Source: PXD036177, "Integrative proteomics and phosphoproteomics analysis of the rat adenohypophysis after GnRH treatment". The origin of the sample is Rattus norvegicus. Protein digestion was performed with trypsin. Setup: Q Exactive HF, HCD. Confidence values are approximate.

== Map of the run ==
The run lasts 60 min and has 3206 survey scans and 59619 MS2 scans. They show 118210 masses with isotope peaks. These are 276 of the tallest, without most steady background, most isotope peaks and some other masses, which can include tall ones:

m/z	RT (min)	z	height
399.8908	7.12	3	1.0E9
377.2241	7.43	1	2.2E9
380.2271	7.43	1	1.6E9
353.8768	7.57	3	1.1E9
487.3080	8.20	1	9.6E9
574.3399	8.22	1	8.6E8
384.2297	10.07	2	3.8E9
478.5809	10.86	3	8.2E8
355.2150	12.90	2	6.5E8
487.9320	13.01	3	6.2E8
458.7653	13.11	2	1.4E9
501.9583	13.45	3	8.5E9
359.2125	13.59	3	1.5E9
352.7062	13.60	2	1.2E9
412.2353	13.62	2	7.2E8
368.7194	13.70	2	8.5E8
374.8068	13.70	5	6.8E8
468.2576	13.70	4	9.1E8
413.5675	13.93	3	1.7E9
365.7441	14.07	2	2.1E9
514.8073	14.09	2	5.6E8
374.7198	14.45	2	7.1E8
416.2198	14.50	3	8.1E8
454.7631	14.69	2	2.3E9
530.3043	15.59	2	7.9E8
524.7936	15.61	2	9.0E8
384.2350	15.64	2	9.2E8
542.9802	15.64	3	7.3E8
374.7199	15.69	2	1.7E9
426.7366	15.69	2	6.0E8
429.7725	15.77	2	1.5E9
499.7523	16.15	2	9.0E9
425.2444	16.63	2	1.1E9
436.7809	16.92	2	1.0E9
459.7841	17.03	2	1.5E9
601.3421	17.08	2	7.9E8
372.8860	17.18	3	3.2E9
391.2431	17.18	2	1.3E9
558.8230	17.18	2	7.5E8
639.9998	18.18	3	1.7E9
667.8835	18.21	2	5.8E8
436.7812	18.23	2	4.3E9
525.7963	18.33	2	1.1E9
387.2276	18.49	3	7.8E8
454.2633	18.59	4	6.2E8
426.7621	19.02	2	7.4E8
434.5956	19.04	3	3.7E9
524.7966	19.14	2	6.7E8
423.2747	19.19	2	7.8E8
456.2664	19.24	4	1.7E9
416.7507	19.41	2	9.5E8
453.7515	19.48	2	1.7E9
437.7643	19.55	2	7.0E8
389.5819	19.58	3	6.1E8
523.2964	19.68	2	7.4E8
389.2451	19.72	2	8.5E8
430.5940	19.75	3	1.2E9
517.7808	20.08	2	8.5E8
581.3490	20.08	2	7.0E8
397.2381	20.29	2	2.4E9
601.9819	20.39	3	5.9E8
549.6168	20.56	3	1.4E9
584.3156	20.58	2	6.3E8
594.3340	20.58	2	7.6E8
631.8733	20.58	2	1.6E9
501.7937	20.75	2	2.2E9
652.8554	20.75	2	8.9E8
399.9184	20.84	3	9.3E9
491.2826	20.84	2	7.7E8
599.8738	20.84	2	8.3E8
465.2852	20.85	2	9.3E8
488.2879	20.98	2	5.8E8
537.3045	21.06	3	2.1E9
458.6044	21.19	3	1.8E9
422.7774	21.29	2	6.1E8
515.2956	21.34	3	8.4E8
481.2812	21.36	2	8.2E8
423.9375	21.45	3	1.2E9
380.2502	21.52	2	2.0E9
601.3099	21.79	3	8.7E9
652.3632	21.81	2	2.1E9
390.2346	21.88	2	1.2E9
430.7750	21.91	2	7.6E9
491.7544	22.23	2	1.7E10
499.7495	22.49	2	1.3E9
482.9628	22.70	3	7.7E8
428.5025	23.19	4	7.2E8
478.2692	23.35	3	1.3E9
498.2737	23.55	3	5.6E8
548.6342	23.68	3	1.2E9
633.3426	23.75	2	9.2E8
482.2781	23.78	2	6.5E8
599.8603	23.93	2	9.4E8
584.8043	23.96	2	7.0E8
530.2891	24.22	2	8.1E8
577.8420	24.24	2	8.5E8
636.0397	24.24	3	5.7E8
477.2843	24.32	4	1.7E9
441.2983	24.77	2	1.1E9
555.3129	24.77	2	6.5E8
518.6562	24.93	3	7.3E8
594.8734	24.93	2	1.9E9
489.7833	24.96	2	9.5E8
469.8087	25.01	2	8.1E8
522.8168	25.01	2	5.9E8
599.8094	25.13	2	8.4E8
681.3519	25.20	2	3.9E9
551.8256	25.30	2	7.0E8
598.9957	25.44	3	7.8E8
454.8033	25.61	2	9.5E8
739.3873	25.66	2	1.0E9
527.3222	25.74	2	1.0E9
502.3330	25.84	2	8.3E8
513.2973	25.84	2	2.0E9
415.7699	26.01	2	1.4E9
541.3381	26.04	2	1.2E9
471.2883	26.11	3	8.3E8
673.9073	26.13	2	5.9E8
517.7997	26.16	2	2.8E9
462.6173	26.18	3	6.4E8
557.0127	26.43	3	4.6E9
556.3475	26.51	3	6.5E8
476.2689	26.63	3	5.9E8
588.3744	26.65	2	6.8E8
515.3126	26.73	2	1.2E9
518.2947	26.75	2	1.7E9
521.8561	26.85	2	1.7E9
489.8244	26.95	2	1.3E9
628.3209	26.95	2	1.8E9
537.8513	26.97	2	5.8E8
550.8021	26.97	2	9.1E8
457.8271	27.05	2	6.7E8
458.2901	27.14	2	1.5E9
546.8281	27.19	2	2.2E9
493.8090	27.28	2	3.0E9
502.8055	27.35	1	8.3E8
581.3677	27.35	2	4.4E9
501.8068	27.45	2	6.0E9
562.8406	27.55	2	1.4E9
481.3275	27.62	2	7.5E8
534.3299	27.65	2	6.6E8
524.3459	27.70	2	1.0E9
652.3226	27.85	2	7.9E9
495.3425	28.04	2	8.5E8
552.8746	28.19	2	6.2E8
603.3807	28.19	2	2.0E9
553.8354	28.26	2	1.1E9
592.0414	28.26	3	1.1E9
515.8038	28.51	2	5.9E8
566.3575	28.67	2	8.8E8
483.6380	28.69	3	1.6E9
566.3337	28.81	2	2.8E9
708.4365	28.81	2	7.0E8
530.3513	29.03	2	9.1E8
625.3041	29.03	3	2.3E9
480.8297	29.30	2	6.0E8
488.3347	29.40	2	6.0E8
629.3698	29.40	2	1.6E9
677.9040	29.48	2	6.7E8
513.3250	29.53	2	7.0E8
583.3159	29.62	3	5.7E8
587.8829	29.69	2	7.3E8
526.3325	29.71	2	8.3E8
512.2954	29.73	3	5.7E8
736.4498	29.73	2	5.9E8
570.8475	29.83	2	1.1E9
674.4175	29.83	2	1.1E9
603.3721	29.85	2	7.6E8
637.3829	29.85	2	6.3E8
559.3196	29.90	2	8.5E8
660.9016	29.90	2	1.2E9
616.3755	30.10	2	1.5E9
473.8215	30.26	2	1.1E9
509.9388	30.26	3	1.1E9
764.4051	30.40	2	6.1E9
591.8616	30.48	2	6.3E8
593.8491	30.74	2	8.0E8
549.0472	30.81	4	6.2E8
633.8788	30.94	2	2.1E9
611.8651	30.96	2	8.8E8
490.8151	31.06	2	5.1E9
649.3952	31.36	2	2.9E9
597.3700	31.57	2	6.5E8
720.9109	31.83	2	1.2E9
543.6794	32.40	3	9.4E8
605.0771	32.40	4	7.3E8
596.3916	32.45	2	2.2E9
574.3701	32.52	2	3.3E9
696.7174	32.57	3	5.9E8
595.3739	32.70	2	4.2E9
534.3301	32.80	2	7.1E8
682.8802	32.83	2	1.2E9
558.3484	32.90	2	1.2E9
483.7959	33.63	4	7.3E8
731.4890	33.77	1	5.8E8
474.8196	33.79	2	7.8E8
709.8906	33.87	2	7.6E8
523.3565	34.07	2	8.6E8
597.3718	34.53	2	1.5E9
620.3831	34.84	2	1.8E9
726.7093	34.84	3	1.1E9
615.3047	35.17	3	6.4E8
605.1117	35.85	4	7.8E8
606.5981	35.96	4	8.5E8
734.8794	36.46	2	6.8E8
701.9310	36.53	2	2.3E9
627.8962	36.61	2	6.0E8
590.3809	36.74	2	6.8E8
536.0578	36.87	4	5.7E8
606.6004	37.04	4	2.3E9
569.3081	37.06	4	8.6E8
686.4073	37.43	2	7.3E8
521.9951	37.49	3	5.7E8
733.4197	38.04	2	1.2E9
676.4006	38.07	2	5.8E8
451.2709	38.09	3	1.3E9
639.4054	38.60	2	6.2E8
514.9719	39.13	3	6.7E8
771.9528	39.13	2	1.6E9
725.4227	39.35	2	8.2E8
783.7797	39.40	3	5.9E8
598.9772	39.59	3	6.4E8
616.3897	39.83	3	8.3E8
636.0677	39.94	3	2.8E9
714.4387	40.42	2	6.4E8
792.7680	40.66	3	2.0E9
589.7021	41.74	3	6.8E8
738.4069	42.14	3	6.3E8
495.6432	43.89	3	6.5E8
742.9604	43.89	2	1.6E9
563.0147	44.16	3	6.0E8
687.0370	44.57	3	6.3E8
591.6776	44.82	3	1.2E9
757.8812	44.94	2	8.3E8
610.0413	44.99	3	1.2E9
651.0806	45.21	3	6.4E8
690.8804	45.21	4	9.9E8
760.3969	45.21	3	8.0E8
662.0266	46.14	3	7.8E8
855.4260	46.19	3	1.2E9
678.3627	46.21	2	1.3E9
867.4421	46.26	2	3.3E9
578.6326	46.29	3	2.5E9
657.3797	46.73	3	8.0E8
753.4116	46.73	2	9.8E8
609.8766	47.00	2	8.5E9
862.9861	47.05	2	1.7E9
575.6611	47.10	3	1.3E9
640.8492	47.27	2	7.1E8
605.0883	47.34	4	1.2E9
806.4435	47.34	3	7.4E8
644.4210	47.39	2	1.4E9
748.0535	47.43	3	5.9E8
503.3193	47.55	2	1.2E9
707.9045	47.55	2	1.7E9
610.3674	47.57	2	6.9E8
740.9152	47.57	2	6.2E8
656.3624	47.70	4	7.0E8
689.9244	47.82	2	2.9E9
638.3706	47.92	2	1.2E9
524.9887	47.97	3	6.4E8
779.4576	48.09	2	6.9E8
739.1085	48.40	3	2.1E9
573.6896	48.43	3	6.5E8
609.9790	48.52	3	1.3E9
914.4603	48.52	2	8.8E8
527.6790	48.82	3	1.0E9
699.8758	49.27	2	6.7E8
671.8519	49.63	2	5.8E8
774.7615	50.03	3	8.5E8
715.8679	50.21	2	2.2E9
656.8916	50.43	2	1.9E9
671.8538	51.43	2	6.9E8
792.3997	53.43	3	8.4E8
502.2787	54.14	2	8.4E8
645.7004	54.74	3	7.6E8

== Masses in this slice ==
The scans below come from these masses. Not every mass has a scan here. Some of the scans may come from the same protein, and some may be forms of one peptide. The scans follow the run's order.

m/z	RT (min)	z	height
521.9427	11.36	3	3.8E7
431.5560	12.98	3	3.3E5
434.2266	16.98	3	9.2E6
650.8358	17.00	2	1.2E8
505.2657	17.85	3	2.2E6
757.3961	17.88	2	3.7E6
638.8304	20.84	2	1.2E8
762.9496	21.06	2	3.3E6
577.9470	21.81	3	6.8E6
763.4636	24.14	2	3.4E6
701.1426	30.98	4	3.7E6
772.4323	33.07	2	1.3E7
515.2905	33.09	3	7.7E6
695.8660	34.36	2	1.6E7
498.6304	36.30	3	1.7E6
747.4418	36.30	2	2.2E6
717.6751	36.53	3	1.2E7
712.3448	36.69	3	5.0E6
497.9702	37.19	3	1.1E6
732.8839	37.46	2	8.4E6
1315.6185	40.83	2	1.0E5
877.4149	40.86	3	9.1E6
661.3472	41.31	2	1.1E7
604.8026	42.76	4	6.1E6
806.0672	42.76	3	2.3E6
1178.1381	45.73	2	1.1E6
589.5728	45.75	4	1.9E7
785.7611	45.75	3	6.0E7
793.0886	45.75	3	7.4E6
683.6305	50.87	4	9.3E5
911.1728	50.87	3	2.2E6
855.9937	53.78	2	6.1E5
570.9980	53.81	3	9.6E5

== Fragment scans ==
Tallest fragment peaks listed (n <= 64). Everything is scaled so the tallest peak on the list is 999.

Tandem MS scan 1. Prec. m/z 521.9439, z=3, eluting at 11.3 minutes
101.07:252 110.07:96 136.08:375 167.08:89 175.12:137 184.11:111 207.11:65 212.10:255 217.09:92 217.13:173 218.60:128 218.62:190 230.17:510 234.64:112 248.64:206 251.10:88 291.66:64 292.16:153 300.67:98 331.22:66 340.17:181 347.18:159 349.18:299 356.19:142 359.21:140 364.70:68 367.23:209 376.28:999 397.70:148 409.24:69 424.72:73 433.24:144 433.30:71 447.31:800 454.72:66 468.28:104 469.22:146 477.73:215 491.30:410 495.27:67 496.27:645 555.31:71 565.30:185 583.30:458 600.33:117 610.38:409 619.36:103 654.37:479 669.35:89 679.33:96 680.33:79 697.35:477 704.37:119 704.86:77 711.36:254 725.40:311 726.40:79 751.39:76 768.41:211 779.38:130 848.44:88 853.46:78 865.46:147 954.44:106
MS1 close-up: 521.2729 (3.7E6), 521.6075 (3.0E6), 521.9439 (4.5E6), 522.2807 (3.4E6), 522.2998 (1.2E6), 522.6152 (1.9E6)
Top hit: [TMT6plex]-HESQQDYAK[TMT6plex] [0.99]
Source protein: a variant or close relative of Src substrate cortactin (Cttn, Q66HL2)
Matched peaks: 376.28 (y1), 447.31 (y2), 610.38 (y3), 725.40 (y4), 853.46 (y5), 367.23 (b1), 496.27 (b2), 248.64 (b2 2+), 583.30 (b3), 292.16 (b3 2+), 711.36 (b4), 356.19 (b4 2+), 954.44 (b6), 477.73 (b6 2+), 565.30 (b3-H2O), 347.18 (b4-H2O 2+), 469.22 (b6-NH3 2+), 468.28 (a2), 555.31 (a3), 101.07 (Q immonium), 110.07 (H immonium), 136.08 (Y immonium), 230.17 (whole tag)
Probably mixed in: [TMT6plex]-EHSNPNYDK[TMT6plex] (3+), giving 491.30 (y2), 654.37 (y3), 697.35 (b4), 768.41 (y4), 865.46 (y5)

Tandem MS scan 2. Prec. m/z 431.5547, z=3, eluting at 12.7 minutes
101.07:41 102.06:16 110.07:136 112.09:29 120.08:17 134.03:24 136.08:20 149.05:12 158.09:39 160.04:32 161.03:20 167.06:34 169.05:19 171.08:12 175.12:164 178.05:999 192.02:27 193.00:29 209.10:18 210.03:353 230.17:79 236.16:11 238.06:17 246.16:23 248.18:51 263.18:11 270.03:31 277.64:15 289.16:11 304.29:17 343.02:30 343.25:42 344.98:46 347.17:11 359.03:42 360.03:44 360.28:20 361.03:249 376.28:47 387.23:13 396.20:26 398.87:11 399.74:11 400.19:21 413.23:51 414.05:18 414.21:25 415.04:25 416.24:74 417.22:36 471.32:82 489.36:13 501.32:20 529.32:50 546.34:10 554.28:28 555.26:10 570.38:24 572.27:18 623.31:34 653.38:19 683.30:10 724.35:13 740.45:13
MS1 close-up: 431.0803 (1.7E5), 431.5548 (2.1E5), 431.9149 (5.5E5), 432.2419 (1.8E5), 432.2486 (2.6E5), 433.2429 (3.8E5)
Top hit: [TMT6plex]-EGLQNM[Oxidation]EAR [0.90]
Source protein: Stress-induced-phosphoprotein 1 (Stip1, O35814)
Matched peaks: 175.12 (y1), 246.16 (y2), 416.24 (b2), 529.32 (b3), 158.09 (y1-NH3), 572.27 (y5-CH4SO), 501.32 (a3), 101.07 (Q immonium), 102.06 (E immonium), 112.09 (R-NH3 immonium), 230.17 (whole tag)

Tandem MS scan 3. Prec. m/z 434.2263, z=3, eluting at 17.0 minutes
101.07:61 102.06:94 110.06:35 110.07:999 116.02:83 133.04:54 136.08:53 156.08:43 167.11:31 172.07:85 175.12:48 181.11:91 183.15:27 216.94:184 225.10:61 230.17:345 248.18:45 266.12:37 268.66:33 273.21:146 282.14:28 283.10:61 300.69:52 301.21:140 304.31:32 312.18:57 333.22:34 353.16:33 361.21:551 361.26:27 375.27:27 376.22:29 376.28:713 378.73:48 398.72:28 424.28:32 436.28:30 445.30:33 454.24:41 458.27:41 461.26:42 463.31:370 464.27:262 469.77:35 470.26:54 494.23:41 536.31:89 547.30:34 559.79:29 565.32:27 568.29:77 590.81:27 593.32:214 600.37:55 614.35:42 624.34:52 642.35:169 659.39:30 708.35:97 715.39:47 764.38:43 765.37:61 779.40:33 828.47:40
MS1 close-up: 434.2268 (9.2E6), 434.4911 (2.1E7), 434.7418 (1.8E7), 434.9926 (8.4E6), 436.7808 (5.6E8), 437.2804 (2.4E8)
Top hit: [TMT6plex]-AYEDGC[Carbamidomethyl]K[TMT6plex] [0.99]
Source protein: Stress-induced-phosphoprotein 1 (Stip1, O35814)
Matched peaks: 376.28 (y1), 536.31 (y2), 268.66 (y2 2+), 301.21 (b1), 464.27 (b2), 593.32 (b3), 708.35 (b4), 765.37 (b5), 273.21 (a1), 436.28 (a2), 565.32 (a3), 102.06 (E immonium), 133.04 (C(cam) immonium), 136.08 (Y immonium), 230.17 (whole tag)
Probably mixed in: [TMT6plex]-MPPSHQLDHSK[TMT6plex] (4+), giving 458.27 (b2), 463.31 (y2), 600.37 (y3), 642.35 (b4), 715.39 (y4), 828.47 (y5)

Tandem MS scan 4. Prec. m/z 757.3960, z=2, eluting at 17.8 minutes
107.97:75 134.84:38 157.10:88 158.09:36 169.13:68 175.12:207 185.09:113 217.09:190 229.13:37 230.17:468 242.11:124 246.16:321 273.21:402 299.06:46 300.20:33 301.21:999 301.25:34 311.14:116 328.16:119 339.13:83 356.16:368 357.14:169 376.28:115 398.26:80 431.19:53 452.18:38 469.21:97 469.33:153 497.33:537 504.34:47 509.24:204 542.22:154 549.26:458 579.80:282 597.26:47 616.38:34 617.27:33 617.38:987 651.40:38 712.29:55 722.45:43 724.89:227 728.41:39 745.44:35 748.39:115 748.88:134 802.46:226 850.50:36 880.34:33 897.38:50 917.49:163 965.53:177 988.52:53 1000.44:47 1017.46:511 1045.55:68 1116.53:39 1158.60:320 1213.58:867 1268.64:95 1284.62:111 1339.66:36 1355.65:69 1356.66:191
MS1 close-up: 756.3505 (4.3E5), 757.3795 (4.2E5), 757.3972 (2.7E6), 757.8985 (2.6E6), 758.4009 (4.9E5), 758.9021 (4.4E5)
Top hit: [TMT6plex]-APVPGAQN[Deamidated]SSEAR [0.99]
Source protein: Stomatin-like protein 2, mitochondrial (Stoml2, Q4FZT0)
Matched peaks: 175.12 (y1), 246.16 (y2), 549.26 (y5), 1017.46 (y10), 509.24 (y10 2+), 1116.53 (y11), 1213.58 (y12), 301.21 (b1), 398.26 (b2), 497.33 (b3), 651.40 (b5), 722.45 (b6), 850.50 (b7), 965.53 (b8), 1268.64 (b11), 158.09 (y1-NH3), 229.13 (y2-NH3), 1000.44 (y10-NH3), 273.21 (a1), 469.33 (a3), 748.39 (parent-H2O 2+), 748.88 (parent-NH3 2+), 469.21 (internal PGAQN[Deamidated]), 230.17 (whole tag)

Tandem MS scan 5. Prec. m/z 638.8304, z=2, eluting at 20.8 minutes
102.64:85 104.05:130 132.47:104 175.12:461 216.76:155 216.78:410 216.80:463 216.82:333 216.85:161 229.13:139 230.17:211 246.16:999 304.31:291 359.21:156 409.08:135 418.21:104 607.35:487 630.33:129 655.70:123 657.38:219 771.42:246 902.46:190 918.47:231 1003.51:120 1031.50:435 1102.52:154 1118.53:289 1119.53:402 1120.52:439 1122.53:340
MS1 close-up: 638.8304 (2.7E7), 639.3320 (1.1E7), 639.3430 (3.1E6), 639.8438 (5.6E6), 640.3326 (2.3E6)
Top hit: [TMT6plex]-EGLQNMEAR [0.99]
Source protein: Stress-induced-phosphoprotein 1 (Stip1, O35814)
Matched peaks: 175.12 (y1), 246.16 (y2), 359.21 (b1), 657.38 (b4), 771.42 (b5), 902.46 (b6), 1031.50 (b7), 229.13 (y2-NH3), 1003.51 (a7), 104.05 (M immonium), 230.17 (whole tag)

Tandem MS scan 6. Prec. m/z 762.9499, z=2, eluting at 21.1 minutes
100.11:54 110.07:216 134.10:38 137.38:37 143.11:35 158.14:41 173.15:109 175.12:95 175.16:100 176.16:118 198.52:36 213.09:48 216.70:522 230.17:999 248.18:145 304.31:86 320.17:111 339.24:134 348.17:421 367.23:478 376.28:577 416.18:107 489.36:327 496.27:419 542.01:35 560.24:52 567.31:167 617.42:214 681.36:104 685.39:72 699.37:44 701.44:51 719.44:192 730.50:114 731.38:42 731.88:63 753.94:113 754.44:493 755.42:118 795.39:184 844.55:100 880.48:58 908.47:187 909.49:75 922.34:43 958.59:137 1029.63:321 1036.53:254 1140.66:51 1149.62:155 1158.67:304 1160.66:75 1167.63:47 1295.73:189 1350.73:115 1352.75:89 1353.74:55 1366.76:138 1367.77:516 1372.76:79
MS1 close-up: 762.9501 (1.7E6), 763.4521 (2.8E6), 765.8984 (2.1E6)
Top hit: [TMT6plex]-HEANNLQLK[TMT6plex] [0.99]
Source protein: Stress-induced-phosphoprotein 1 (Stip1, O35814)
Matched peaks: 376.28 (y1), 489.36 (y2), 617.42 (y3), 730.50 (y4), 844.55 (y5), 958.59 (y6), 1029.63 (y7), 1158.67 (y8), 367.23 (b1), 496.27 (b2), 567.31 (b3), 681.36 (b4), 795.39 (b5), 908.47 (b6), 1036.53 (b7), 1149.62 (b8), 1140.66 (y8-H2O), 339.24 (a1), 880.48 (a6), 753.94 (parent-H2O 2+), 754.44 (parent-NH3 2+), 110.07 (H immonium), 230.17 (whole tag)

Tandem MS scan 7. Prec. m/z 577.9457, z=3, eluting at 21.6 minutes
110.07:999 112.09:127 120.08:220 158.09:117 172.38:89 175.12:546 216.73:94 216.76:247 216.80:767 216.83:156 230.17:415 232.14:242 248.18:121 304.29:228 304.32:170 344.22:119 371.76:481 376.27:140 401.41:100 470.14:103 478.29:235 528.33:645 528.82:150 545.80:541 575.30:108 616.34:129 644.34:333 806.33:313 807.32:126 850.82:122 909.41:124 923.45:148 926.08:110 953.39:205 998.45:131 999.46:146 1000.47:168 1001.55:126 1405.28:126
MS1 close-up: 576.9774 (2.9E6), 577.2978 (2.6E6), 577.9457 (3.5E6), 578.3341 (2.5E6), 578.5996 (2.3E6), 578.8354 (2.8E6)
Top hit: none found

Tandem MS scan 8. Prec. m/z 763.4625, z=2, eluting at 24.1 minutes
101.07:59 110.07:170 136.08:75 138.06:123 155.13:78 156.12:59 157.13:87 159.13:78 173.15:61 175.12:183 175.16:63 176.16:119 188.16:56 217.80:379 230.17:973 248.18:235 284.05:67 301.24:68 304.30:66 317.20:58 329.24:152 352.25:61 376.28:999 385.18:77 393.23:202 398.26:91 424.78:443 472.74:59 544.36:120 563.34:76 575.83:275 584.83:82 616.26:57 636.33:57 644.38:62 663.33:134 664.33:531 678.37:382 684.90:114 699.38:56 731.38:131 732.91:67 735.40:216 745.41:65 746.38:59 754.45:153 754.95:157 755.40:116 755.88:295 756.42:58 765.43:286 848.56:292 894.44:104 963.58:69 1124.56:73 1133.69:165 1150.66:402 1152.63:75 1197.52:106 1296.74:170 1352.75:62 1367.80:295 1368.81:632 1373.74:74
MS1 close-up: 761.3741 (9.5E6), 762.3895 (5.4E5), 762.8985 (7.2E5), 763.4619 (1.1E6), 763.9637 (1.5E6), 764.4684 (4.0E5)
Top hit: [TMT6plex]-YGIDK[TMT6plex]DK[TMT6plex] [0.80] / something unlisted [0.20]
Source protein: Src substrate cortactin (Cttn, Q66HL2), if the peptide is right
Matched peaks: 376.28 (y1), 848.56 (y3), 963.58 (y4), 1133.69 (y6), 393.23 (b1), 563.34 (b3), 678.37 (b4), 1150.66 (b6), 575.83 (b6 2+), 754.45 (parent-H2O 2+), 754.95 (parent-NH3 2+), 136.08 (Y immonium), 230.17 (whole tag)

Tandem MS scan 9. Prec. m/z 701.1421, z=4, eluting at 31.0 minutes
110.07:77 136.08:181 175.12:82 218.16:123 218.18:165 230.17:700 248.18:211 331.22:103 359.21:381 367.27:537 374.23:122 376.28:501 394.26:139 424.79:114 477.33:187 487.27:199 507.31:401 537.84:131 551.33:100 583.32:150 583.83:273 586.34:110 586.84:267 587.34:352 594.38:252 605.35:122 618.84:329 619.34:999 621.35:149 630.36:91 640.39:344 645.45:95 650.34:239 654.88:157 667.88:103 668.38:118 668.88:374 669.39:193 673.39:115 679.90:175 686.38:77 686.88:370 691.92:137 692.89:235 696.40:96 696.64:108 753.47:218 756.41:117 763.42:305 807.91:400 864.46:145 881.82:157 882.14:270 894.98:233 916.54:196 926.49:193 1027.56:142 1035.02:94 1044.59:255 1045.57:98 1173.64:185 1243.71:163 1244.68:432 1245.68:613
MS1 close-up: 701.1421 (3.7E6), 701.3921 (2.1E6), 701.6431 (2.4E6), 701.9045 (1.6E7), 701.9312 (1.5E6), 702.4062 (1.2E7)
Top hit: [TMT6plex]-EAK[TMT6plex]PEPMEEDLPEN[Deamidated]K[TMT6plex]K[TMT6plex] [0.99]
Source protein: Stress-induced-phosphoprotein 1 (Stip1, O35814)
Matched peaks: 376.28 (y1), 367.27 (y2 2+), 424.79 (y3 2+), 537.84 (y5 2+), 594.38 (y6 2+), 894.98 (y11 2+), 359.21 (b1), 394.26 (b3 2+), 507.31 (b5 2+), 621.35 (b7 2+), 807.91 (b10 2+), 864.46 (b11 2+), 1035.02 (b14 2+), 331.22 (a1), 696.64 (parent-H2O 4+), 230.17 (whole tag)

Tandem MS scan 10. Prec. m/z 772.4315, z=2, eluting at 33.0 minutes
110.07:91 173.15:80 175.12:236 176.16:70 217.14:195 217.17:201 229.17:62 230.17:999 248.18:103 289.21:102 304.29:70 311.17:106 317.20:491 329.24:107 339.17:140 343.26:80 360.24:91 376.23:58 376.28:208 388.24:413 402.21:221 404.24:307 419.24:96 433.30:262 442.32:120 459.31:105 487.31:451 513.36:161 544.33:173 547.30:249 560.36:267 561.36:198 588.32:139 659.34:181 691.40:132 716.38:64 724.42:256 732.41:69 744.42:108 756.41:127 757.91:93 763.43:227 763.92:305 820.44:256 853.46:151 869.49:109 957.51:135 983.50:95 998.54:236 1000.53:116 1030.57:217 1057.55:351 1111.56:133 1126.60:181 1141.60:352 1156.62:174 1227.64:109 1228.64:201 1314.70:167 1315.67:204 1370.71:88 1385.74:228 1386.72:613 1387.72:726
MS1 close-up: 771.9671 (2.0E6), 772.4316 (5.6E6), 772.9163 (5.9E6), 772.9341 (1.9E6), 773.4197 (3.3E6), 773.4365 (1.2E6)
Top hit: [TMT6plex]-SAVGFEYQGK[TMT6plex] [0.99]
Source protein: Src substrate cortactin (Cttn, Q66HL2)
Matched peaks: 433.30 (y2), 561.36 (y3), 724.42 (y4), 853.46 (y5), 1000.53 (y6), 1057.55 (y7), 1156.62 (y8), 317.20 (b1), 388.24 (b2), 487.31 (b3), 544.33 (b4), 691.40 (b5), 820.44 (b6), 983.50 (b7), 1111.56 (b8), 289.21 (a1), 360.24 (a2), 459.31 (a3), 763.43 (parent-H2O 2+), 763.92 (parent-NH3 2+), 230.17 (whole tag)
Probably mixed in: [TMT6plex]-SSPSPALEQPFR (2+), giving 175.12 (y1), 404.24 (b2), 419.24 (y3), 547.30 (y4), 588.32 (b4), 756.41 (b6), 1126.60 (b9), 1141.60 (y10), 1228.64 (y11), 1370.71 (b11)

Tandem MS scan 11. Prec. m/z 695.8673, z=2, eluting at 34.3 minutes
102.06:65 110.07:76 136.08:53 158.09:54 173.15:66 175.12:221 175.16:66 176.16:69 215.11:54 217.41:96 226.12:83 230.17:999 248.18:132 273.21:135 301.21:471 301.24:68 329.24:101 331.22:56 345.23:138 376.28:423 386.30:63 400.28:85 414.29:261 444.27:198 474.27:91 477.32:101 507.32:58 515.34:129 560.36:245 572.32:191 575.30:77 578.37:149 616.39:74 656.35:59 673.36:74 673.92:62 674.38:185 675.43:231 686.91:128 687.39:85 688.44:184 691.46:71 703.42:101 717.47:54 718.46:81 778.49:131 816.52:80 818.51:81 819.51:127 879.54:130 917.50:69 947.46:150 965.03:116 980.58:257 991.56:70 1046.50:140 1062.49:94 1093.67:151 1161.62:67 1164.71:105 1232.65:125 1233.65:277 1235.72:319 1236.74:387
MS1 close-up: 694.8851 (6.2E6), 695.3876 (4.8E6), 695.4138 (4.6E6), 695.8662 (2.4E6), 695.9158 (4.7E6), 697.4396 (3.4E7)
Top hit: [TMT6plex]-VDMVNEEIGR [0.99]
Source protein: Elongation factor-like GTPase 1 (Efl1, A6JCK4)
Matched peaks: 175.12 (y1), 345.23 (y3), 474.27 (y4), 947.46 (y8), 1062.49 (y9), 329.24 (b1), 444.27 (b2), 575.30 (b3), 674.38 (b4), 1046.50 (b7), 158.09 (y1-NH3), 215.11 (y2-NH3), 301.24 (a1), 102.06 (E immonium), 230.17 (whole tag)

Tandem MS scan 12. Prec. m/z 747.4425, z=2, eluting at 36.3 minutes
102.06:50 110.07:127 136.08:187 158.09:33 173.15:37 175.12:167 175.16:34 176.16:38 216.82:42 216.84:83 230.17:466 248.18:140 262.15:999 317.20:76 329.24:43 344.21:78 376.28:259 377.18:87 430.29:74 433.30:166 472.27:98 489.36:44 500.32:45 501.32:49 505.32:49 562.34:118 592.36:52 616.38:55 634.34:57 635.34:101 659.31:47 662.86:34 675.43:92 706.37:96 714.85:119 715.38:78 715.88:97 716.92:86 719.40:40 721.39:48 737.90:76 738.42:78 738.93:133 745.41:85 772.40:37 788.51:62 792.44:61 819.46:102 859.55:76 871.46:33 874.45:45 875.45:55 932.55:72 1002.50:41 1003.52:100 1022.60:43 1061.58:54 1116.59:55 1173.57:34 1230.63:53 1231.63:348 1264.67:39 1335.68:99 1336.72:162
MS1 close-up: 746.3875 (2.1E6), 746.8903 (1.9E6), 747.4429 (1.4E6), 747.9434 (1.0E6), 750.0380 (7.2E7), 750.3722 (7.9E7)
Top hit: [TMT6plex]-NQYALIEGK[TMT6plex] [0.99]
Source protein: Vascular endothelial growth factor receptor 2 (Kdr, O08775)
Matched peaks: 376.28 (y1), 433.30 (y2), 562.34 (y3), 675.43 (y4), 788.51 (y5), 859.55 (y6), 1022.60 (y7), 344.21 (b1), 472.27 (b2), 635.34 (b3), 706.37 (b4), 819.46 (b5), 932.55 (b6), 1061.58 (b7), 738.93 (parent-NH3 2+), 102.06 (E immonium), 136.08 (Y immonium), 230.17 (whole tag)

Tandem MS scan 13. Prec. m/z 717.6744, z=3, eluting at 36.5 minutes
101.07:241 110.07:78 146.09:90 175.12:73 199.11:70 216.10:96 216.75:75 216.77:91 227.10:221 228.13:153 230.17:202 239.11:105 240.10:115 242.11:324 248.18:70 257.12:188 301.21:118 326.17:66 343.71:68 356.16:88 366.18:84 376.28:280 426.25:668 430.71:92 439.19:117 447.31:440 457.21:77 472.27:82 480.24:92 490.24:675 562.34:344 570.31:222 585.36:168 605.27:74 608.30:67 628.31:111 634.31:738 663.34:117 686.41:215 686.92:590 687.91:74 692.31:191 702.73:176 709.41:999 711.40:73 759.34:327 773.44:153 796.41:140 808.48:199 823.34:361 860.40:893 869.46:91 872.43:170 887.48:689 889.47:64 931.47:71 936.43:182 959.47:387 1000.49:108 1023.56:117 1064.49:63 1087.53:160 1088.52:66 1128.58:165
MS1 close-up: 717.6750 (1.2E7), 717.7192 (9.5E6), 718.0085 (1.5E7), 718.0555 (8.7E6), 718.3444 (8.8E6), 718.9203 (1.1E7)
Top hit: [TMT6plex]-AM[Oxidation]ADPEVQQIMSDPAM[Oxidation]R [0.99]
Source protein: Stress-induced-phosphoprotein 1 (Stip1, O35814)
Matched peaks: 175.12 (y1), 490.24 (y4), 605.27 (y5), 692.31 (y6), 823.34 (y7), 936.43 (y8), 1064.49 (y9), 301.21 (b1), 634.31 (b4), 860.40 (b6), 959.47 (b7), 1087.53 (b8), 426.25 (y4-CH4SO), 628.31 (y6-CH4SO), 759.34 (y7-CH4SO), 872.43 (y8-CH4SO), 1000.49 (y9-CH4SO), 570.31 (b4-CH4SO), 796.41 (b6-CH4SO), 326.17 (internal PEV), 101.07 (Q immonium), 230.17 (whole tag)

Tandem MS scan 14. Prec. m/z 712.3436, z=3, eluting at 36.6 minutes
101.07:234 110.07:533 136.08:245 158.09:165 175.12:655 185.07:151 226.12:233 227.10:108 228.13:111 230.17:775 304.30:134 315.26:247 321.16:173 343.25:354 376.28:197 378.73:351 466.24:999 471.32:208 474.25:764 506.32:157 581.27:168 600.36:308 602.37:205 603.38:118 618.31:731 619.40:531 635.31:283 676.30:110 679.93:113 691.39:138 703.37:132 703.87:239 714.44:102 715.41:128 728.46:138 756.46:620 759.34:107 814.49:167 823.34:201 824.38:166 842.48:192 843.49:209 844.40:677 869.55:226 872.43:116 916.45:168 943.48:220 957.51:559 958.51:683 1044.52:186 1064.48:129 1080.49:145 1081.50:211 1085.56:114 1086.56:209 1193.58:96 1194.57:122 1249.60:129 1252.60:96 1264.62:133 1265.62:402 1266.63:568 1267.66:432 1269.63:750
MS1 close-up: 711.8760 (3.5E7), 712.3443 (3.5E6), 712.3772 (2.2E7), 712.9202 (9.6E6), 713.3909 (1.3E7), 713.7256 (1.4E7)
Against scan 13, the neutral mass is about 15.99 Da lighter. The peaks in common include that scan's y1, y7 and y9. Shifted by that mass: that scan's b4 to 618.31, b6 to 844.40, b7 to 943.48, y4 to 474.25, y6 to 676.30.
Top hit: [TMT6plex]-AMADPEVQQIM[Oxidation]SDPAMR [0.99]
Source protein: Stress-induced-phosphoprotein 1 (Stip1, O35814)
Matched peaks: 175.12 (y1), 474.25 (y4), 676.30 (y6), 823.34 (y7), 1064.48 (y9), 759.34 (y13 2+), 618.31 (b4), 844.40 (b6), 943.48 (b7), 158.09 (y1-NH3), 872.43 (y8-CH4SO), 101.07 (Q immonium), 230.17 (whole tag)

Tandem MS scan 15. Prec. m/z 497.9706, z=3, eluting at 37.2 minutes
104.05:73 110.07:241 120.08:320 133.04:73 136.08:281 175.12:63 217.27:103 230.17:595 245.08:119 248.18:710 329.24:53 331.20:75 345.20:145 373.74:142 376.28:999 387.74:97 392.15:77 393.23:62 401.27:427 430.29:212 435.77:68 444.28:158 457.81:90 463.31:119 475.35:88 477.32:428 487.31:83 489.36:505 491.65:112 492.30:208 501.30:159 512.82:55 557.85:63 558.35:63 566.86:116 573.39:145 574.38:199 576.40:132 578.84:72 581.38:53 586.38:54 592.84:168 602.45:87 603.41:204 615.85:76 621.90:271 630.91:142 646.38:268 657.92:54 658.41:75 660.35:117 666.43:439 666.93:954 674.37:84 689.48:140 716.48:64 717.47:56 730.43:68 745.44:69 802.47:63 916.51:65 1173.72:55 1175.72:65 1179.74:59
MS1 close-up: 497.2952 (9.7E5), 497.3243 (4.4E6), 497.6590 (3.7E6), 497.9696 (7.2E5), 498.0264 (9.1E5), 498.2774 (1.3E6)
Top hit: [TMT6plex]-YVPGVGNVTK[TMT6plex] [0.99]
Source protein: E3 ubiquitin-protein ligase (Ubr1, D5MTG9)
Matched peaks: 376.28 (y1), 477.32 (y2), 393.23 (b1), 492.30 (b2), 646.38 (b4), 745.44 (b5), 802.47 (b6), 916.51 (b7), 730.43 (y5-NH3), 136.08 (Y immonium), 230.17 (whole tag)

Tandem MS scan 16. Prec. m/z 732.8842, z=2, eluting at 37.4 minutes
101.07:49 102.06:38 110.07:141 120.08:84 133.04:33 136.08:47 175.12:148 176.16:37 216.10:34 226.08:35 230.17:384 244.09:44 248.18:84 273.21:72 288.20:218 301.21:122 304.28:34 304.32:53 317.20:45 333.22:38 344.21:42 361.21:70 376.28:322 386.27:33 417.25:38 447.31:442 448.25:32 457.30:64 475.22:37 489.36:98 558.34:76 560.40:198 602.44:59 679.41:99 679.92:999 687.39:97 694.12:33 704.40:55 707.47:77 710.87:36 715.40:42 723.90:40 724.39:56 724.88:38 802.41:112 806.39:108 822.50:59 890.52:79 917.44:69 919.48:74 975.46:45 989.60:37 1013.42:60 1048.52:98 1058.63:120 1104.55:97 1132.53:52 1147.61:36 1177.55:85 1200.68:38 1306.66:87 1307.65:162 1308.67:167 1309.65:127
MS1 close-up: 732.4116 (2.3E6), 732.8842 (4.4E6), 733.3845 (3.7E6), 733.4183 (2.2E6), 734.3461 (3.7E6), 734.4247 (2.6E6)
Top hit: [TMT6plex]-MSTQELEELR [0.99]
Source protein: Gamma-tubulin complex component (Tubgcp2, A6HXD6)
Matched peaks: 175.12 (y1), 288.20 (y2), 417.25 (y3), 1104.55 (y9), 361.21 (b1), 448.25 (b2), 806.39 (b5), 919.48 (b6), 1048.52 (b7), 1177.55 (b8), 333.22 (a1), 101.07 (Q immonium), 102.06 (E immonium), 230.17 (whole tag)

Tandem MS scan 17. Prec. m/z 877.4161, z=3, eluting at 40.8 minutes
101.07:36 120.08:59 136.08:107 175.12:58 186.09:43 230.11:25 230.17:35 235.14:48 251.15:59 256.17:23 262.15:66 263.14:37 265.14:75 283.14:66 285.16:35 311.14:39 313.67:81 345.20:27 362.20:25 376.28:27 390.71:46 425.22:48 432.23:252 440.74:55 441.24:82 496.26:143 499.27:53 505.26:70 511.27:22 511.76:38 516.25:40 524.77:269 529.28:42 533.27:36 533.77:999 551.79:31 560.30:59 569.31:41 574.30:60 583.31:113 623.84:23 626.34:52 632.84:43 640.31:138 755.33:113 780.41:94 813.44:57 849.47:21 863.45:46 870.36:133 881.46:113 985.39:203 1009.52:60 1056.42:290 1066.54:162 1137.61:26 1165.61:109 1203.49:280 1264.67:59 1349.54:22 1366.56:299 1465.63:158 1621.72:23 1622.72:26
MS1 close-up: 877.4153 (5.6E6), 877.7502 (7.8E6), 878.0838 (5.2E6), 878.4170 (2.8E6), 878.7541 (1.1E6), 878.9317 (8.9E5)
Top hit: [TMT6plex]-DSPPPGTQGVVYFADDDNTYSR [0.99]
Source protein: Galactosylgalactosylxylosylprotein 3-beta-glucuronosyltransferase (B3gat3, F7FLQ5)
Matched peaks: 175.12 (y1), 262.15 (y2), 425.22 (y3), 640.31 (y5), 755.33 (y6), 870.36 (y7), 985.39 (y8), 1056.42 (y9), 1203.49 (y10), 1366.56 (y11), 1465.63 (y12), 1621.72 (y14), 345.20 (b1), 432.23 (b2), 529.28 (b3), 626.34 (b4), 780.41 (b6), 881.46 (b7), 1009.52 (b8), 1066.54 (b9), 1165.61 (b10), 1264.67 (b11), 1349.54 (y11-NH3), 511.27 (b3-H2O), 863.45 (b7-H2O), 1137.61 (a10), 186.09 (internal QG), 230.11 (internal TQ), 235.14 (internal VY-CO), 256.17 (internal GVV), 263.14 (internal VY), 283.14 (internal YF-CO), 285.16 (internal QGV), 311.14 (internal YF), 101.07 (Q immonium), 120.08 (F immonium), 136.08 (Y immonium), 230.17 (whole tag), 1622.72 (y14 13C)

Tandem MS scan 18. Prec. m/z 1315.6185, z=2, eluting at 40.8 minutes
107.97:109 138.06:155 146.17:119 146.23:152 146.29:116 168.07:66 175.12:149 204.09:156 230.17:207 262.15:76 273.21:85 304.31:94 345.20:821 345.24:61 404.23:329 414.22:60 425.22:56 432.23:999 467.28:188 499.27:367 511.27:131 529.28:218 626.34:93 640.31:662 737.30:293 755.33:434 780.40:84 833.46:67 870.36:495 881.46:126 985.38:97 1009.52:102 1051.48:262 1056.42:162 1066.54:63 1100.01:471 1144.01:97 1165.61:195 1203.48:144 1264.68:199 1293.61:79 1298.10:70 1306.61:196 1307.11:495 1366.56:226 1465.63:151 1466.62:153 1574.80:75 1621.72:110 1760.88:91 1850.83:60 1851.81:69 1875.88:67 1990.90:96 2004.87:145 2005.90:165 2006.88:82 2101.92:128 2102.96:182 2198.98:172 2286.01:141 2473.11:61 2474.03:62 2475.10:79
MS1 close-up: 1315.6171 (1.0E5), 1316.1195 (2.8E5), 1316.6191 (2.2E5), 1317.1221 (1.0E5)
The same neutral mass as scan 17, at another charge and at about the same time. The peaks in common include scan 17's y6, y7, y8, y9, y10, y11, y12 and y14.
Top hit: [TMT6plex]-DSPPPGTQGVVYFADDDNTYSR [0.99]
Source protein: Galactosylgalactosylxylosylprotein 3-beta-glucuronosyltransferase (B3gat3, F7FLQ5)
Matched peaks: 175.12 (y1), 262.15 (y2), 425.22 (y3), 640.31 (y5), 755.33 (y6), 870.36 (y7), 985.38 (y8), 1056.42 (y9), 1203.48 (y10), 1366.56 (y11), 1465.63 (y12), 1621.72 (y14), 1850.83 (y16), 2004.87 (y18), 2101.92 (y19), 1051.48 (y19 2+), 2198.98 (y20), 1100.01 (y20 2+), 2286.01 (y21), 345.20 (b1), 432.23 (b2), 529.28 (b3), 626.34 (b4), 780.40 (b6), 881.46 (b7), 1009.52 (b8), 1066.54 (b9), 1165.61 (b10), 1264.68 (b11), 1574.80 (b13), 1760.88 (b15), 1875.88 (b16), 1990.90 (b17), 414.22 (b2-H2O), 511.27 (b3-H2O), 404.23 (a2), 1306.61 (parent-H2O 2+), 1307.11 (parent-NH3 2+), 230.17 (whole tag), 1466.62 (y12 13C)

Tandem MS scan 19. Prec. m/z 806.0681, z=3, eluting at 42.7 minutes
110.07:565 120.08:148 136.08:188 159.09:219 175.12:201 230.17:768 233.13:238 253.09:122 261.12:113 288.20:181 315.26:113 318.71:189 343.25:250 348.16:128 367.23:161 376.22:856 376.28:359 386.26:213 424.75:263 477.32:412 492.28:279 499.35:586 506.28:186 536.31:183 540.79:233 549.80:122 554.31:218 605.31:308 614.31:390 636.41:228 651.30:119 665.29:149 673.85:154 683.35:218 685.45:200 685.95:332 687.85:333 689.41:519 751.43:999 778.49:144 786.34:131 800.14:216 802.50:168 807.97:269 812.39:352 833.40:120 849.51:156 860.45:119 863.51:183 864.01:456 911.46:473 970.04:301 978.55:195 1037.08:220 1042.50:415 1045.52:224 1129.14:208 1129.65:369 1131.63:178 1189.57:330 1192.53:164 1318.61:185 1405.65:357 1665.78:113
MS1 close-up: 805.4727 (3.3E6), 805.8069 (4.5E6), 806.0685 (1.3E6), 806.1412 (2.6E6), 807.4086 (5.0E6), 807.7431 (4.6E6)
Top hit: [TMT6plex]-GVIHDPYSEFMVEEHELR [0.99]
Source protein: Gamma-tubulin complex component (Tubgcp2, A6HXD6)
Matched peaks: 175.12 (y1), 288.20 (y2), 554.31 (y4), 683.35 (y5), 812.39 (y6), 911.46 (y7), 1042.50 (y8), 1189.57 (y9), 1318.61 (y10), 1405.65 (y11), 386.26 (b2), 499.35 (b3), 318.71 (b4 2+), 751.43 (b5), 376.22 (b5 2+), 424.75 (b6 2+), 506.28 (b7 2+), 549.80 (b8 2+), 614.31 (b9 2+), 687.85 (b10 2+), 651.30 (y10-NH3 2+), 540.79 (b8-H2O 2+), 605.31 (b9-H2O 2+), 233.13 (internal PY-CO), 253.09 (internal HD), 261.12 (internal PY), 348.16 (internal PYS), 110.07 (H immonium), 120.08 (F immonium), 136.08 (Y immonium), 230.17 (whole tag)

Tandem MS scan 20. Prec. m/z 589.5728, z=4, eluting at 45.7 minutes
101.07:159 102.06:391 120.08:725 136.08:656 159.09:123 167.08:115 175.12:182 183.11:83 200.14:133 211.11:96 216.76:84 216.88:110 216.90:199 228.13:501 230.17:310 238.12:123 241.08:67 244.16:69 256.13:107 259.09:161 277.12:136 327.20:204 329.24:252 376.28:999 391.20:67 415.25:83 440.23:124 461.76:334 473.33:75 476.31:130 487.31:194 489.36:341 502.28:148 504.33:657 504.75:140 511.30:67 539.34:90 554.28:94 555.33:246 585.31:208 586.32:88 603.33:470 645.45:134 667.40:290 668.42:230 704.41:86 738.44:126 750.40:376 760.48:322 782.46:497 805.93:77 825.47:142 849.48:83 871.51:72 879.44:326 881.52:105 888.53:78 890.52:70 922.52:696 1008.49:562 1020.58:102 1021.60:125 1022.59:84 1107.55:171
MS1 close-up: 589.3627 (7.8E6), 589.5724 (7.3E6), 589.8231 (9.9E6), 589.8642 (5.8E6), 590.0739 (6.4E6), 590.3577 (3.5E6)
Top hit: [TMT6plex]-NASTFEEVVQVPSAYQK[TMT6plex] [0.99]
Source protein: Src substrate cortactin (Cttn, Q66HL2)
Matched peaks: 376.28 (y1), 504.33 (y2), 667.40 (y3), 738.44 (y4), 825.47 (y5), 922.52 (y6), 461.76 (y6 2+), 1021.60 (y7), 511.30 (y7 2+), 415.25 (b2), 502.28 (b3), 603.33 (b4), 750.40 (b5), 879.44 (b6), 1008.49 (b7), 1107.55 (b8), 487.31 (y2-NH3), 244.16 (y2-NH3 2+), 585.31 (parent-NH3 4+), 200.14 (internal VQ-CO), 228.13 (internal VQ), 238.12 (internal PSA-H2O), 241.08 (internal EE-H2O), 256.13 (internal PSA), 259.09 (internal EE), 277.12 (internal FE), 327.20 (internal VVQ), 101.07 (Q immonium), 102.06 (E immonium), 120.08 (F immonium), 136.08 (Y immonium), 230.17 (whole tag)

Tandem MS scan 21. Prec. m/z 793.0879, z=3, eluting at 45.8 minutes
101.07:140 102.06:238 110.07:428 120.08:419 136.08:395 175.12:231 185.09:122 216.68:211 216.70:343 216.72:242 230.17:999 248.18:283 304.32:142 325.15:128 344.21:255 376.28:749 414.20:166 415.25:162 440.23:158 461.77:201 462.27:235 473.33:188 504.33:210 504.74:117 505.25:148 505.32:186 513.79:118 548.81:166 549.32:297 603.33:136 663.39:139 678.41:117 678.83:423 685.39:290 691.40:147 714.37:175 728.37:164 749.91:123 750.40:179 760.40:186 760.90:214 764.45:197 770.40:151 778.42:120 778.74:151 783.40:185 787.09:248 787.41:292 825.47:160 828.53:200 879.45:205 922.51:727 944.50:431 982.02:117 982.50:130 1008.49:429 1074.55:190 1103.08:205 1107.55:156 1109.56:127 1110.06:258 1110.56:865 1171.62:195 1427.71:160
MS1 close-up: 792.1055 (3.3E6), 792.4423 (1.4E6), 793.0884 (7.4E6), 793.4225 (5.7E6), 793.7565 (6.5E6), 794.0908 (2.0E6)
Top hit: no confident match

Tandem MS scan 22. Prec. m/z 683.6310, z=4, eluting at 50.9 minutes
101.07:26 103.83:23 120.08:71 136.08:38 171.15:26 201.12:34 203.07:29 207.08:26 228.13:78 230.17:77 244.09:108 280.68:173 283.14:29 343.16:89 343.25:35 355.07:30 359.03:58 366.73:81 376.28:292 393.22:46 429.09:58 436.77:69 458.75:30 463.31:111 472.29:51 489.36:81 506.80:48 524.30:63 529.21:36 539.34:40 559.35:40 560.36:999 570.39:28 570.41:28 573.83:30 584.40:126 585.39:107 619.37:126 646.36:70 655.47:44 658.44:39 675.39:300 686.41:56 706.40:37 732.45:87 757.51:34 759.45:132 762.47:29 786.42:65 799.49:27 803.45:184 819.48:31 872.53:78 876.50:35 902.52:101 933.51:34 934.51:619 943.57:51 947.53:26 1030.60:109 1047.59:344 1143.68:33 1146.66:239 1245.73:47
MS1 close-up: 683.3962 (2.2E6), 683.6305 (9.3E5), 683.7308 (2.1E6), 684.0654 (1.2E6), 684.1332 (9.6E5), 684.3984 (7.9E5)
Top hit: [TMT6plex]-ESSLILAVTPANMDLANSDALK[TMT6plex] [0.90]
Source protein: Dynamin-2 (Dnm2, P39052)
Matched peaks: 376.28 (y1), 489.36 (y2), 762.47 (y5), 876.50 (y6), 947.53 (y7), 646.36 (b4), 759.45 (b5), 872.53 (b6), 943.57 (b7), 1143.68 (b9), 230.17 (whole tag)
Probably mixed in: [TMT6plex]-LFEISDIVVQDPSK[TMT6plex] (3+), giving 463.31 (y2), 560.36 (y3), 619.37 (b3), 675.39 (y4), 732.45 (b4), 803.45 (y5), 819.48 (b5), 902.52 (y6), 934.51 (b6), 1047.59 (b7), 1146.66 (b8), 1245.73 (b9)

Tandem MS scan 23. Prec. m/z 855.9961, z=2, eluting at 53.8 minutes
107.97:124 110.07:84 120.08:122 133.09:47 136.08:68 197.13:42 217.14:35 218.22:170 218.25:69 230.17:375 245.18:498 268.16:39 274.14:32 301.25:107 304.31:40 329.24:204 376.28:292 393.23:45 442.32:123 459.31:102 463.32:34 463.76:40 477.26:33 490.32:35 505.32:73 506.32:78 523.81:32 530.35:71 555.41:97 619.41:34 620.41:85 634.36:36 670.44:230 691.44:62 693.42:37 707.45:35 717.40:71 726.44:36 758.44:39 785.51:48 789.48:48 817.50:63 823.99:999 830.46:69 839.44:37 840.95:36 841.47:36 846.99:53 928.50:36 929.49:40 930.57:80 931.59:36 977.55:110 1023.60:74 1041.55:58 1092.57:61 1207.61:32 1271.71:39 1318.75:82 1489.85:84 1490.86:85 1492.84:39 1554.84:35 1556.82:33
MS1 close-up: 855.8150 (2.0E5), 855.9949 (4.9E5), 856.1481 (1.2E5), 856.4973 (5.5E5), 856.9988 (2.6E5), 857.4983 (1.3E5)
Top hit: [TMT6plex]-VLLDFLM[Oxidation]EEK[TMT6plex] [0.99]
Source protein: Gamma-tubulin complex component (Tubgcp2, A6HXD6)
Matched peaks: 376.28 (y1), 505.32 (y2), 634.36 (y3), 1041.55 (y6), 329.24 (b1), 442.32 (b2), 555.41 (b3), 670.44 (b4), 817.50 (b5), 717.40 (y4-CH4SO), 977.55 (y6-CH4SO), 1092.57 (y7-CH4SO), 1318.75 (y9-CH4SO), 1271.71 (b9-CH4SO), 301.25 (a1), 823.99 (parent-CH4SO 2+), 846.99 (parent-H2O 2+), 120.08 (F immonium), 230.17 (whole tag)

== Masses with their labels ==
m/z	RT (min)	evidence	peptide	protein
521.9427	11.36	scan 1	[TMT6plex]-HESQQDYAK[TMT6plex]	a variant or close relative of Cttn
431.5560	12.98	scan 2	[TMT6plex]-EGLQNM[Oxidation]EAR	Stip1
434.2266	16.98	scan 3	[TMT6plex]-AYEDGC[Carbamidomethyl]K[TMT6plex]	Stip1
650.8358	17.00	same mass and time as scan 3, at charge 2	[TMT6plex]-AYEDGC[Carbamidomethyl]K[TMT6plex]	Stip1
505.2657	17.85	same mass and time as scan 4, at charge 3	[TMT6plex]-APVPGAQN[Deamidated]SSEAR	Stoml2
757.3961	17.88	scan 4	[TMT6plex]-APVPGAQN[Deamidated]SSEAR	Stoml2
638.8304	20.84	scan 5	[TMT6plex]-EGLQNMEAR	Stip1
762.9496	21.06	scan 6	[TMT6plex]-HEANNLQLK[TMT6plex]	Stip1
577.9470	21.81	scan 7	unknown	-
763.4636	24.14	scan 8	[TMT6plex]-YGIDK[TMT6plex]DK[TMT6plex] (uncertain)	Cttn, if the peptide is right
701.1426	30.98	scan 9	[TMT6plex]-EAK[TMT6plex]PEPMEEDLPEN[Deamidated]K[TMT6plex]K[TMT6plex]	Stip1
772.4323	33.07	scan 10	[TMT6plex]-SAVGFEYQGK[TMT6plex]	Cttn
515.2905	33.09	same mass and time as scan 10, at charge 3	[TMT6plex]-SAVGFEYQGK[TMT6plex]	Cttn
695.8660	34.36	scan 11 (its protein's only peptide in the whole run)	[TMT6plex]-VDMVNEEIGR	Efl1 (rests on one peptide)
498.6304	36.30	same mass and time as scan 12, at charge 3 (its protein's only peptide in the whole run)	[TMT6plex]-NQYALIEGK[TMT6plex]	Kdr (rests on one peptide)
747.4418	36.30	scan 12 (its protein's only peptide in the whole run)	[TMT6plex]-NQYALIEGK[TMT6plex]	Kdr (rests on one peptide)
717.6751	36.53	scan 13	[TMT6plex]-AM[Oxidation]ADPEVQQIMSDPAM[Oxidation]R	Stip1
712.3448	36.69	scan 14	[TMT6plex]-AMADPEVQQIM[Oxidation]SDPAMR	Stip1
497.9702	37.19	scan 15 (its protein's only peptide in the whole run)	[TMT6plex]-YVPGVGNVTK[TMT6plex]	Ubr1 (rests on one peptide)
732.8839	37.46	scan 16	[TMT6plex]-MSTQELEELR	Tubgcp2
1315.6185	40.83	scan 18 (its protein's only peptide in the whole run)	[TMT6plex]-DSPPPGTQGVVYFADDDNTYSR	B3gat3 (rests on one peptide)
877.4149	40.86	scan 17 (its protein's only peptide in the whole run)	[TMT6plex]-DSPPPGTQGVVYFADDDNTYSR	B3gat3 (rests on one peptide)
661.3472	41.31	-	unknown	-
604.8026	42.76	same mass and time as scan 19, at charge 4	[TMT6plex]-GVIHDPYSEFMVEEHELR	Tubgcp2
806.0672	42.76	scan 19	[TMT6plex]-GVIHDPYSEFMVEEHELR	Tubgcp2
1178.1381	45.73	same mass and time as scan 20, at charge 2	[TMT6plex]-NASTFEEVVQVPSAYQK[TMT6plex]	Cttn
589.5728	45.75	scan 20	[TMT6plex]-NASTFEEVVQVPSAYQK[TMT6plex]	Cttn
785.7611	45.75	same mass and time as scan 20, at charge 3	[TMT6plex]-NASTFEEVVQVPSAYQK[TMT6plex]	Cttn
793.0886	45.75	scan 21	unknown	-
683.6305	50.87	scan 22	[TMT6plex]-ESSLILAVTPANMDLANSDALK[TMT6plex]	Dnm2
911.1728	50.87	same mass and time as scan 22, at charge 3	[TMT6plex]-ESSLILAVTPANMDLANSDALK[TMT6plex]	Dnm2
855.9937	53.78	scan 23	[TMT6plex]-VLLDFLM[Oxidation]EEK[TMT6plex]	Tubgcp2
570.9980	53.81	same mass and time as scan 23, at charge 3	[TMT6plex]-VLLDFLM[Oxidation]EEK[TMT6plex]	Tubgcp2

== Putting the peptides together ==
- Scans 1, 10 and 20: 3 peptides of Src substrate cortactin (Cttn, Q66HL2) or of its close relatives. Scan 8 may belong here too.
- Scans 2, 3, 5, 6, 9, 13 and 14: 5 peptides of Stress-induced-phosphoprotein 1 (Stip1, O35814). These scans cover residues 57-63, 101-118, 208-223 and 489-505 of its 543 residues.
- Scans 16, 19 and 23: 3 peptides of Gamma-tubulin complex component (Tubgcp2, A6HXD6). These scans cover residues 129-138, 398-415 and 498-507 of its 905 residues.